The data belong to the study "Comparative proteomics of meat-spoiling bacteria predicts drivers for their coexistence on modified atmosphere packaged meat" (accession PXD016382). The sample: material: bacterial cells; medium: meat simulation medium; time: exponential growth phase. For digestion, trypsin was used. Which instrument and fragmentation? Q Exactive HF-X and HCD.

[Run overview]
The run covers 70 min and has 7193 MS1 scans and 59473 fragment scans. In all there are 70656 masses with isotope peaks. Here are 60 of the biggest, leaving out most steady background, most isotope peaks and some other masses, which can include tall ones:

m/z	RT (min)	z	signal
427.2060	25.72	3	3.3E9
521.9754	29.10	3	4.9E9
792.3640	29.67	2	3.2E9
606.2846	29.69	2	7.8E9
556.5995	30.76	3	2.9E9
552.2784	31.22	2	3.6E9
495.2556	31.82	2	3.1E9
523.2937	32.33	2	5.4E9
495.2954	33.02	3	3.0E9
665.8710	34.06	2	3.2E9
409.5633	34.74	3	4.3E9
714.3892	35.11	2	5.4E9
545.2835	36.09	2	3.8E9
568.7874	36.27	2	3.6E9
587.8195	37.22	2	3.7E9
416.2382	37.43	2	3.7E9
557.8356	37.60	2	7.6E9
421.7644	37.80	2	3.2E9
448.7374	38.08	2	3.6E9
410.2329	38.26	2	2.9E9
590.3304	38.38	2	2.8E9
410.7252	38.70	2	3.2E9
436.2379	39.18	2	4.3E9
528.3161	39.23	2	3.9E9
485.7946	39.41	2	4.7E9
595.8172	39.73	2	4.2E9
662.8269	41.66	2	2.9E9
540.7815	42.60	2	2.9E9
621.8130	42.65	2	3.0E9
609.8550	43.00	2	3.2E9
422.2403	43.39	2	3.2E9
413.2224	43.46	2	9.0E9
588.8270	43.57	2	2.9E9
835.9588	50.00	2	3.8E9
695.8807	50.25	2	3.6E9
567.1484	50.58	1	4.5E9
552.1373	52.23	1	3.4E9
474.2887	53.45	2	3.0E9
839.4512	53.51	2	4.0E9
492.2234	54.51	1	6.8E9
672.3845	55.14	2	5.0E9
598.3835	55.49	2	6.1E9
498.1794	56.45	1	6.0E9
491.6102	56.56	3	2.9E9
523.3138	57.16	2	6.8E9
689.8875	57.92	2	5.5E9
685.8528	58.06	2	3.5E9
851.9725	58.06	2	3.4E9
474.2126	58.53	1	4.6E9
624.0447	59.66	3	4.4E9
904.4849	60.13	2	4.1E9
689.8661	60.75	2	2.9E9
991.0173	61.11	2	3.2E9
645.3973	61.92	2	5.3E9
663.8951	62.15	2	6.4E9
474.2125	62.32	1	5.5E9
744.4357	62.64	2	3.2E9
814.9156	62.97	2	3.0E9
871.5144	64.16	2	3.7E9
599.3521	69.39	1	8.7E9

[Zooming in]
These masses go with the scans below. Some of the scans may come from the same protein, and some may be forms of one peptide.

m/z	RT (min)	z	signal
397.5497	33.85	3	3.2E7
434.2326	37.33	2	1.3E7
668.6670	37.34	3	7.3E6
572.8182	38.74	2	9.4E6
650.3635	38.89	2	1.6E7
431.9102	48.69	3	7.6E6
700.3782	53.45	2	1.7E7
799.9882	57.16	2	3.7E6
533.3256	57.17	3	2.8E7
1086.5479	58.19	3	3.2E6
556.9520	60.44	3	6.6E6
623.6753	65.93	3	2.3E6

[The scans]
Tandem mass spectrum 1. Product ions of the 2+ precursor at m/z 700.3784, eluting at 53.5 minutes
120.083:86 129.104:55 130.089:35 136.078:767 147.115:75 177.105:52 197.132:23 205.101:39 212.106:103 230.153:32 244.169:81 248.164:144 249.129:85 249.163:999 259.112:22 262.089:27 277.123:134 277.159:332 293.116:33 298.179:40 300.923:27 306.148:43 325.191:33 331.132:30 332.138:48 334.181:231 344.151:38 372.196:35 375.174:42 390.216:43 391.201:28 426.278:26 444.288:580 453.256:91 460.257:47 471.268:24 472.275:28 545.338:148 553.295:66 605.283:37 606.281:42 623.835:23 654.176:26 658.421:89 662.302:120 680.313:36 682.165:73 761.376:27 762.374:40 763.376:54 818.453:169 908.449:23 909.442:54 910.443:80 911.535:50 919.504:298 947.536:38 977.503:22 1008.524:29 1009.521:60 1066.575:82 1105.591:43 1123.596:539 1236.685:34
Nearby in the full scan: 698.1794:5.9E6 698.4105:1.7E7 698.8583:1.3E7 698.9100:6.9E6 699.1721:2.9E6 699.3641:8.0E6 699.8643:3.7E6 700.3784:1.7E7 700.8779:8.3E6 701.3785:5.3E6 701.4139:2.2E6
Likeliest peptide: YLGFTC[Carbamidomethyl]LTPVTK
Reliability: very high, 99%
Fragment matches: 120.083 Imm-F | 129.104 y1-18 | 130.089 y1-17 | 136.078 Imm-Y | 147.115 y1 | 177.105 int. GF-28 | 197.132 int. PV | 205.101 int. GF | 230.153 y2-18 | 248.164 y2 | 249.129 int. FT | 249.163 a2 | 262.089 int. TC[Carbamidomethyl] | 277.159 b2 | 298.179 int. TPV | 306.148 int. GFT | 334.181 b3 | 375.174 int. TC[Carbamidomethyl]L | 426.278 y4-18 | 444.288 y4 | 460.257 y8^2+ | 545.338 y5 | 553.295 y10-18^2+ | 658.421 y6 | 818.453 y7 | 919.504 y8 | 1066.575 y9 | 1105.591 y10-18 | 1123.596 y10 | 1236.685 y11

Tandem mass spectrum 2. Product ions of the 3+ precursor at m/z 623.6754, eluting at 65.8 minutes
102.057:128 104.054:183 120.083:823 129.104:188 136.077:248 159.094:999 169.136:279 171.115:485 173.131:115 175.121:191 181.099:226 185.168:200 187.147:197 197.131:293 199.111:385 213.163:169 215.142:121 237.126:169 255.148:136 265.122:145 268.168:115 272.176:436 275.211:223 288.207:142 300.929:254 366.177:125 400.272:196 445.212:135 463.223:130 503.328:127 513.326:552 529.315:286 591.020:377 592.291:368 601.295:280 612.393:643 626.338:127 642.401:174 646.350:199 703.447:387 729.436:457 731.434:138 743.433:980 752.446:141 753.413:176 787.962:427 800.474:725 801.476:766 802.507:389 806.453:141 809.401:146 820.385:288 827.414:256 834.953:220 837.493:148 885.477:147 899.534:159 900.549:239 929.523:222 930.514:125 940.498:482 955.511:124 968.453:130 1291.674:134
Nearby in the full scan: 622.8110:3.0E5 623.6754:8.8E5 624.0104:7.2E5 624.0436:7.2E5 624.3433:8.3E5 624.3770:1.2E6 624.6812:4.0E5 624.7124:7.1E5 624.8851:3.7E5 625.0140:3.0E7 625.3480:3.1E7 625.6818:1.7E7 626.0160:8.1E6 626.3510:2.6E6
Likeliest peptide: LDHFLSNLWMVLQPR
Reliability: very high, 99%
Fragment matches: 104.054 Imm-M | 120.083 Imm-F | 159.094 Imm-W | 175.121 y1 | 255.148 y2-17 | 272.176 y2 | 366.177 b3 | 513.326 y4 | 612.393 y5 | 626.338 b5 | 743.433 y6 | 809.401 b7-18 | 827.414 b7 | 929.523 y7 | 940.498 b8

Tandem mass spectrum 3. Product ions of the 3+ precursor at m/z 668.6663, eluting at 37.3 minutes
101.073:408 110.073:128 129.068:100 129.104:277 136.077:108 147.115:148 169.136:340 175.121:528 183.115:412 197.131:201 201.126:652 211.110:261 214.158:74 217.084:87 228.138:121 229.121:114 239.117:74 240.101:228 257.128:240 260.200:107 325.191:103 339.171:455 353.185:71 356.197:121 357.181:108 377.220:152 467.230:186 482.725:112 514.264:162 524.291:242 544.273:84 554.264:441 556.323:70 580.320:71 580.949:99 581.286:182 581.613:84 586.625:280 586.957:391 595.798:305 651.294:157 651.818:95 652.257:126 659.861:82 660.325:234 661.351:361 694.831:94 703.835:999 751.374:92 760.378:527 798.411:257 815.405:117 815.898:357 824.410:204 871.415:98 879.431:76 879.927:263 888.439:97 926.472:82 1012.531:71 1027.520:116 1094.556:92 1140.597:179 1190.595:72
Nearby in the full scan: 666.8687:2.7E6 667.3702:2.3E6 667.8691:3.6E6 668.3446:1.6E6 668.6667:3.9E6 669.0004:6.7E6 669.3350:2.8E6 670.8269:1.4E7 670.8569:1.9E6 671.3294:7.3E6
Likeliest peptide: EVQQLSEYTQHHFTTR
Reliability: very high, 99%
Fragment matches: 101.073 Imm-Q | 110.073 Imm-H | 136.077 Imm-Y | 175.121 y1 | 201.126 a2 | 211.110 b2-18 | 217.084 int. SE | 228.138 int. VQ | 229.121 b2 | 257.128 int. QQ | 339.171 b3-18 | 356.197 int. VQQ | 357.181 b3 | 377.220 y3 | 467.230 b4-18 | 514.264 y8^2+ | 524.291 y4 | 580.320 b5-18 | 595.798 y9^2+ | 660.325 y10^2+ | 661.351 y5 | 694.831 y11-18^2+ | 703.835 y11^2+ | 751.374 y12-18^2+ | 760.378 y12^2+ | 798.411 y6 | 815.405 y13-18^2+ | 815.898 y13-17^2+ | 824.410 y13^2+ | 879.431 y14-18^2+ | 879.927 y14-17^2+ | 888.439 y14^2+ | 926.472 y7 | 1027.520 y8 | 1190.595 y9

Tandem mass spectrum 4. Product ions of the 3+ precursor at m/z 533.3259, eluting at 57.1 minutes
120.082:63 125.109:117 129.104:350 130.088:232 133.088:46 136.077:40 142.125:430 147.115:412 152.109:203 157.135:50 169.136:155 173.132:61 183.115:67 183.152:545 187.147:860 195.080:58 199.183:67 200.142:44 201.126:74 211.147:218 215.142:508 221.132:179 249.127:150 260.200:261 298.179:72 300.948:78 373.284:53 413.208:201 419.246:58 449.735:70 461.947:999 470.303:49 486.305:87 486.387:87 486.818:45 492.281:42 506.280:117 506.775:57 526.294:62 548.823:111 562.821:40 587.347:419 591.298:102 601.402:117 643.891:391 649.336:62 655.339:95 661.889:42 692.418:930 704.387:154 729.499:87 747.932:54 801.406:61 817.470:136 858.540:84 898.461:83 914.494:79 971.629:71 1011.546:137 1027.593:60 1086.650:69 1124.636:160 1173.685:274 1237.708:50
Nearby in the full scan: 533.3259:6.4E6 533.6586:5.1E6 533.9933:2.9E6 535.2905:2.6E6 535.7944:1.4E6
Likeliest peptide: LTPLSDLEKDIIIK
Reliability: very high, 99%
Fragment matches: 129.104 y1-18 | 130.088 y1-17 | 147.115 y1 | 173.132 int. LS-28 | 183.115 int. LS-18 | 183.152 int. PL-28 | 187.147 y3^2+ | 201.126 int. LS | 211.147 int. PL | 215.142 b2 | 260.200 y2 | 298.179 int. PLS | 373.284 y3 | 413.208 int. PLSD | 461.947 y12^3+ | 470.303 int. KDII | 526.294 int. PLSDL | 587.347 y10^2+ | 601.402 y5 | 643.891 y11^2+ | 655.339 int. PLSDLE | 692.418 y12^2+ | 729.499 y6 | 858.540 y7 | 971.629 y8 | 1086.650 y9 | 1173.685 y10

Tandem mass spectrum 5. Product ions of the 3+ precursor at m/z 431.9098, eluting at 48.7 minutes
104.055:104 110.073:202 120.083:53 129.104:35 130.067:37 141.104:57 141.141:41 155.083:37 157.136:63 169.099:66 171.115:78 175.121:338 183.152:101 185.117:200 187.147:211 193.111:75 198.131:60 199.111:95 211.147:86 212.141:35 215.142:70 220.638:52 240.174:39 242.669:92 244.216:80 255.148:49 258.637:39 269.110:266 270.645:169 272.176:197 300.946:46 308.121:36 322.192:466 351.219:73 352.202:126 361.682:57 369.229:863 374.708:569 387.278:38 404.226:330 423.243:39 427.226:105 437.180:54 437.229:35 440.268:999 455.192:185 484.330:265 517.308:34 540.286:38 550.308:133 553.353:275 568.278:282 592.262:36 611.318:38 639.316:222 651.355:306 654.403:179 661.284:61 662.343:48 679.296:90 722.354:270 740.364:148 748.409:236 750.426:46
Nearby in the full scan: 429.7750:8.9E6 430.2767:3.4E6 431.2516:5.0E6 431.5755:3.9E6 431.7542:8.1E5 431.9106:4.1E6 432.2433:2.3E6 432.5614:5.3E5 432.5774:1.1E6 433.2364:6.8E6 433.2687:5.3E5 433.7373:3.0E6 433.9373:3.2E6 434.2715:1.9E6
Likeliest peptide: HMWLATIAPPR with an M+1 precursor
Reliability: very high, 99%
Fragment matches: 104.055 Imm-M | 110.073 Imm-H | 141.104 int. AP-28 | 169.099 int. AP | 175.121 y1 | 185.117 y3^2+ | 187.147 int. TI-28 | 215.142 int. TI | 220.638 y4^2+ | 255.148 y2-17 | 269.110 b2 | 272.176 y2 | 351.219 y3-18 | 352.202 y3-17 | 361.682 b6-18^2+ | 369.229 y3 | 423.243 y4-17 | 427.226 b7^2+ | 437.180 b3-18 | 440.268 y4 | 455.192 b3 | 540.286 a4 | 553.353 y5 | 568.278 b4 | 611.318 a5 | 639.316 b5 | 654.403 y6 | 722.354 b6-18 | 740.364 b6

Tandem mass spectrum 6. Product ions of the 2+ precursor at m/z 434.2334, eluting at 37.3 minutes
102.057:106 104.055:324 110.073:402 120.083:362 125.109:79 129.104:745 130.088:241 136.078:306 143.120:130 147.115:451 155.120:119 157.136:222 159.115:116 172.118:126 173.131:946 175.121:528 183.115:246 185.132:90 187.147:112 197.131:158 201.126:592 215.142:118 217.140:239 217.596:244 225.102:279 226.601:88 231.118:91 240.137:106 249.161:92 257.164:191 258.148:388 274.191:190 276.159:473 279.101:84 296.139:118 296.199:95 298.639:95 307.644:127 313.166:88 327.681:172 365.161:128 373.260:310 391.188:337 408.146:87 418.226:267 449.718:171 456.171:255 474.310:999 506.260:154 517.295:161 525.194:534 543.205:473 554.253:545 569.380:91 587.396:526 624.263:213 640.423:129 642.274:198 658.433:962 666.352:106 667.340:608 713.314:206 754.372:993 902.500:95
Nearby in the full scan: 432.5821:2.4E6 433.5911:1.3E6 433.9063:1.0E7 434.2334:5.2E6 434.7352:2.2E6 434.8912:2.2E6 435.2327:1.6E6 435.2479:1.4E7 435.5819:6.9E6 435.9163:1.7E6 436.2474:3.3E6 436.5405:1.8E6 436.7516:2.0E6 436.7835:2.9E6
Likeliest peptide: LSLYDEK
Reliability: very high, 99%
Fragment matches: 102.057 Imm-E | 129.104 y1-18 | 130.088 y1-17 | 136.078 Imm-Y | 147.115 y1 | 173.131 a2 | 183.115 b2-18 | 201.126 b2 | 258.148 y2-18 | 276.159 y2 | 296.199 b3-18 | 391.188 y3 | 408.146 int. YDE | 554.253 y4 | 667.340 y5 | 754.372 y6
Likely interfering peptide: HSAC[Carbamidomethyl]SVALTVVR/3 at m/z 433.91, with 175.121 y1 | 225.102 b2 | 274.191 y2 | 296.139 b3 | 373.260 y3 | 456.171 b4 | 474.310 y4 | 543.205 b5 | 587.396 y5 | 642.274 b6 | 658.433 y6 | 713.314 b7

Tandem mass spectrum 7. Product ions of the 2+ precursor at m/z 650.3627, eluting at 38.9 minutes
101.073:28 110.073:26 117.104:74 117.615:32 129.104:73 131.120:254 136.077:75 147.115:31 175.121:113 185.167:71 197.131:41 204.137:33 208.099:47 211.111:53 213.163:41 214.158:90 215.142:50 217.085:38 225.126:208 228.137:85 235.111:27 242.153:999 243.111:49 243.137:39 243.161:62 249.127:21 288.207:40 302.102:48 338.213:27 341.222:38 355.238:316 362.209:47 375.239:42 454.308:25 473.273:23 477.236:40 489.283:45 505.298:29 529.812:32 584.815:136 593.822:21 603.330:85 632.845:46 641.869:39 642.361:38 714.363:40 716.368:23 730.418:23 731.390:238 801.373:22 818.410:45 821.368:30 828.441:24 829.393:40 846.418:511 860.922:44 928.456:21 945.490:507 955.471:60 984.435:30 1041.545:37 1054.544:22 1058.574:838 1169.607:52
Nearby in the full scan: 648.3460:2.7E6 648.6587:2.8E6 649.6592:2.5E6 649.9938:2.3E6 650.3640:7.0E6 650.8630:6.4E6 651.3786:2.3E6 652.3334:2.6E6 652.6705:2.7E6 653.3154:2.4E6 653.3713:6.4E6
Likeliest peptide: IQLVDQNNSIR
Reliability: very high, 99%
Fragment matches: 101.073 Imm-Q | 175.121 y1 | 185.167 int. LV-28 | 213.163 int. LV | 214.158 a2 | 225.126 b2-17 | 242.153 b2 | 243.111 int. QN | 288.207 y2 | 338.213 b3-17 | 341.222 int. QLV | 355.238 b3 | 375.239 y3 | 454.308 b4 | 489.283 y4 | 584.815 y10-18^2+ | 593.822 y10^2+ | 603.330 y5 | 714.363 y6-17 | 731.390 y6 | 829.393 y7-17 | 846.418 y7 | 928.456 y8-17 | 945.490 y8 | 1041.545 y9-17 | 1058.574 y9 | 1169.607 y10-17

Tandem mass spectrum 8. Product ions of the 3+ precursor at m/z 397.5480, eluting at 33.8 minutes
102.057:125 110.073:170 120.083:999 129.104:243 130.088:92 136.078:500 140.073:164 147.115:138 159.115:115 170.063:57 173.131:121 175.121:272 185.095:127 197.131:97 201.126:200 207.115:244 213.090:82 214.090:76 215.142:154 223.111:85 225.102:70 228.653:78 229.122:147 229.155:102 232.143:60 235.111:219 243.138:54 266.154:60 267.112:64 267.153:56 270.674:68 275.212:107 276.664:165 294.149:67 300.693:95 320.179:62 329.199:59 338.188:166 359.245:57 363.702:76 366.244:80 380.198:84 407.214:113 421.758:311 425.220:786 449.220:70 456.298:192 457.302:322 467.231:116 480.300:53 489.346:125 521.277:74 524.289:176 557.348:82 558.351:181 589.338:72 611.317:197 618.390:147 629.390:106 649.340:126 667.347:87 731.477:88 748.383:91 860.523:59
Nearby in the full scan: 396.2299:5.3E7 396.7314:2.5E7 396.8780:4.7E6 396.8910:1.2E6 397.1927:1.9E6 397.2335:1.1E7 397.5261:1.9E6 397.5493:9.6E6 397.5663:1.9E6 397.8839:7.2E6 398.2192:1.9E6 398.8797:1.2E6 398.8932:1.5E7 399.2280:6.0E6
Likeliest peptide: LEHSISVSYR
Reliability: very high, 99%
Fragment matches: 102.057 Imm-E | 110.073 Imm-H | 136.078 Imm-Y | 175.121 y1 | 215.142 a2 | 243.138 b2 | 338.188 y2 | 380.198 b3 | 407.214 y3-18 | 425.220 y3 | 449.220 b4-18 | 467.231 b4 | 524.289 y4 | 611.317 y5 | 649.340 b6-18 | 667.347 b6

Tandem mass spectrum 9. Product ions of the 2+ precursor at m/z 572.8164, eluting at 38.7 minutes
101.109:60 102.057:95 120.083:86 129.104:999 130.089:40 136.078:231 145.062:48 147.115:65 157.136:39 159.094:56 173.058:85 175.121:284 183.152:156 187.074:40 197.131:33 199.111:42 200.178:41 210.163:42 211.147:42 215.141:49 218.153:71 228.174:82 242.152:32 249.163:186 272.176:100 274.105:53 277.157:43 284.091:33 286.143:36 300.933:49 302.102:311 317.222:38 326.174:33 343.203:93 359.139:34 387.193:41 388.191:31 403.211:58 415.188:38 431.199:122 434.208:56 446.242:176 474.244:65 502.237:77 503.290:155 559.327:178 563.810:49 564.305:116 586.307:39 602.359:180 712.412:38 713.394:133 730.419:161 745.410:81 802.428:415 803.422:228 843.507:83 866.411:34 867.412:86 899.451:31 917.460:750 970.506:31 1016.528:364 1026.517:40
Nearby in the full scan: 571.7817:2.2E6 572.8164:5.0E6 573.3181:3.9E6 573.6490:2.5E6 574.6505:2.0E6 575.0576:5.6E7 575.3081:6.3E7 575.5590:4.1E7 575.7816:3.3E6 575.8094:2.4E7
Likeliest peptide: KVDGWIGVDR
Reliability: very high, 99%
Fragment matches: 101.109 a1 | 159.094 Imm-W | 175.121 y1 | 200.178 a2 | 210.163 b2-18 | 211.147 b2-17 | 228.174 b2 | 326.174 b3-17 | 343.203 b3 | 359.139 int. DGW | 446.242 y4 | 559.327 y5 | 563.810 parent-18^2+ | 564.305 parent-17^2+ | 586.307 b5 | 745.410 y6 | 802.428 y7 | 899.451 y8-18 | 917.460 y8 | 970.506 b9 | 1016.528 y9

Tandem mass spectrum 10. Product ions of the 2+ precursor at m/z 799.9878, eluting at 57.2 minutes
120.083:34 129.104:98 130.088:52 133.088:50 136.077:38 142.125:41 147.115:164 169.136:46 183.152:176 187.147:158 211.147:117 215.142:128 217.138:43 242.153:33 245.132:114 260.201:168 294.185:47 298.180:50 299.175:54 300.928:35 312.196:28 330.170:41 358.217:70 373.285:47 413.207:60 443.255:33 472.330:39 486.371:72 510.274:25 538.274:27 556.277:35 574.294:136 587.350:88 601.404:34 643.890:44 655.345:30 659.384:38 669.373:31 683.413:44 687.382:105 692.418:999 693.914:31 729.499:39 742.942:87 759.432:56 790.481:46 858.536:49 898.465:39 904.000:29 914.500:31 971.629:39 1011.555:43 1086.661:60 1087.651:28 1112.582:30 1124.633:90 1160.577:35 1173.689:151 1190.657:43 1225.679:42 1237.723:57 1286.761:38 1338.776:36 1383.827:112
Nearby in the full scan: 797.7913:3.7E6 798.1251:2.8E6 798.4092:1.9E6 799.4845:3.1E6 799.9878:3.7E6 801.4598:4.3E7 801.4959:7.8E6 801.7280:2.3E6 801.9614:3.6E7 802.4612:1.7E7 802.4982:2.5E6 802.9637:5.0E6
Likeliest peptide: LTPLSDLEKDIIIK with an M+1 precursor
Reliability: very high, 99%
Fragment matches: 129.104 y1-18 | 130.088 y1-17 | 147.115 y1 | 183.152 int. PL-28 | 187.147 a2 | 211.147 int. PL | 215.142 b2 | 260.201 y2 | 294.185 b3-18 | 298.180 int. PLS | 312.196 b3 | 373.285 y3 | 413.207 int. PLSD | 486.371 y4 | 587.350 y10^2+ | 601.404 y5 | 643.890 y11^2+ | 683.413 y12-18^2+ | 692.418 y12^2+ | 729.499 y6 | 742.942 y13^2+ | 790.481 parent-18^2+ | 858.536 y7 | 971.629 y8 | 1086.661 y9 | 1173.689 y10 | 1225.679 b11 | 1286.761 y11 | 1338.776 b12 | 1383.827 y12

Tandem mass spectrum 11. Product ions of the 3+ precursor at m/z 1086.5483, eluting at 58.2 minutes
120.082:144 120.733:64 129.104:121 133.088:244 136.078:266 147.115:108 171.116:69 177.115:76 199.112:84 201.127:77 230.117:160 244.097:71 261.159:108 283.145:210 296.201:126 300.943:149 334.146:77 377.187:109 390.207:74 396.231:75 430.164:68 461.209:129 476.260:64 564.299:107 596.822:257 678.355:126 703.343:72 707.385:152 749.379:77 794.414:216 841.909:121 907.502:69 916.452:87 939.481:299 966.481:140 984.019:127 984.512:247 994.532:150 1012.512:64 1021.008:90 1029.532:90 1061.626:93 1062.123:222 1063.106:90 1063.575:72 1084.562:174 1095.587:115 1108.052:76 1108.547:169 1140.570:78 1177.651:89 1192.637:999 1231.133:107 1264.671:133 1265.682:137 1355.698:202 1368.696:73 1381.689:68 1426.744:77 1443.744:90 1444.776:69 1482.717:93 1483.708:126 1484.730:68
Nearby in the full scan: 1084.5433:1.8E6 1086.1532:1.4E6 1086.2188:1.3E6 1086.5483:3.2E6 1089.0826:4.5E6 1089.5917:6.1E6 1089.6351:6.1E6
Likeliest peptide: LSLYDEKYQLDQADFAYPTSLGSNEFLK with an M+2 precursor
Reliability: high, 90%
Fragment matches: 120.082 Imm-F | 129.104 y1-18 | 136.078 Imm-Y | 147.115 y1 | 201.127 b2 | 296.201 b3-18 | 334.146 int. ADF | 390.207 int. EFL | 430.164 int. DQAD | 596.822 y11^2+ | 678.355 y12^2+ | 703.343 b6-18 | 794.414 y7 | 841.909 b14^2+ | 907.502 y8 | 984.512 a8 | 994.532 y9 | 1012.512 b8 | 1095.587 y10 | 1140.570 b9 | 1192.637 y11 | 1355.698 y12 | 1368.696 b11 | 1426.744 y13

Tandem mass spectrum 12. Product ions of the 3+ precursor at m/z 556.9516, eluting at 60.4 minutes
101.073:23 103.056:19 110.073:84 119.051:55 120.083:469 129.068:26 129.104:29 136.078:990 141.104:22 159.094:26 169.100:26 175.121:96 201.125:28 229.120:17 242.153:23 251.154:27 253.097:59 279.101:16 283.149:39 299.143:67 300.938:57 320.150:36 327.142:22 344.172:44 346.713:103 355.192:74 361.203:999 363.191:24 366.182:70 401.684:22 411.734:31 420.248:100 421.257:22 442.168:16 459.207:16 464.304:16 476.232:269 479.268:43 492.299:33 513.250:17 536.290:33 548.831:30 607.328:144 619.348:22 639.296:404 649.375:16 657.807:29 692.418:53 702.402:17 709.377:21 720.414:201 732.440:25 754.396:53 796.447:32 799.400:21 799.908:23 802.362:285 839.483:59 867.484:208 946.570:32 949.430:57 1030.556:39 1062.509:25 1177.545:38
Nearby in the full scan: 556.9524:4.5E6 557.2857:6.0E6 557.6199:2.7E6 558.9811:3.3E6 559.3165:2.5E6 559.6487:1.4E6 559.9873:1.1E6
Likeliest peptide: AGLLHDLFYYDWR
Reliability: very high, 99%
Fragment matches: 101.073 a2 | 110.073 Imm-H | 120.083 Imm-F | 129.068 b2 | 136.078 Imm-Y | 159.094 Imm-W | 175.121 y1 | 201.125 int. DL-28 | 229.120 int. DL | 242.153 b3 | 251.154 int. LH | 253.097 int. HD | 279.101 int. YD | 320.150 y4^2+ | 344.172 y2-17 | 361.203 y2 | 366.182 int. LHD | 401.684 y5^2+ | 442.168 int. YYD | 459.207 y3-17 | 464.304 a5 | 476.232 y3 | 479.268 int. LLHD | 492.299 b5 | 513.250 int. HDLF | 607.328 b6 | 639.296 y4 | 657.807 y9^2+ | 692.418 a7 | 702.402 b7-18 | 720.414 b7 | 799.400 y12^2+ | 799.908 y12^2+ isotope | 802.362 y5 | 839.483 a8 | 867.484 b8 | 949.430 y6 | 1030.556 b9 | 1062.509 y7 | 1177.545 y8

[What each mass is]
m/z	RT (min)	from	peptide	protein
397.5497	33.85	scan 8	LEHSISVSYR	Hydrolase (A0AAW8RDA7)
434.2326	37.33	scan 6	LSLYDEK	Thiamine diphosphokinase (A0A5F0MCC7)
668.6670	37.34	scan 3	EVQQLSEYTQHHFTTR	Hydrolase (A0AAW8RDA7)
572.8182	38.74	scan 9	KVDGWIGVDR	Thiamine diphosphokinase (A0A5F0MCC7)
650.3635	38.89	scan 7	IQLVDQNNSIR	Thiamine diphosphokinase (A0A5F0MCC7)
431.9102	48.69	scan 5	HMWLATIAPPR with an M+1 precursor	Hydrolase (A0AAW8RDA7)
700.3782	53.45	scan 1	YLGFTC[Carbamidomethyl]LTPVTK	Thiamine diphosphokinase (A0A5F0MCC7)
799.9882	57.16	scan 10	LTPLSDLEKDIIIK with an M+1 precursor	Hydrolase (A0AAW8RDA7)
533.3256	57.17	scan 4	LTPLSDLEKDIIIK	Hydrolase (A0AAW8RDA7)
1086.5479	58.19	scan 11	LSLYDEKYQLDQADFAYPTSLGSNEFLK with an M+2 precursor	Thiamine diphosphokinase (A0A5F0MCC7)
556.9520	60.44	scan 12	AGLLHDLFYYDWR	Hydrolase (A0AAW8RDA7)
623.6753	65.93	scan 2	LDHFLSNLWMVLQPR	Thiamine diphosphokinase (A0A5F0MCC7)

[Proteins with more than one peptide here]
- Scans 1, 2, 6, 7, 9 and 11: 6 peptides of Thiamine diphosphokinase (CKN69_10830, A0A5F0MCC7). These scans cover residues 26-35, 110-124, 132-142 and 159-198 of its 217 residues.
- Scans 3, 4, 5, 8, 10 and 12: 5 peptides of Hydrolase (MX635_11885, A0AAW8RDA7). These scans cover residues 24-49, 67-79 and 103-127 of its 171 residues.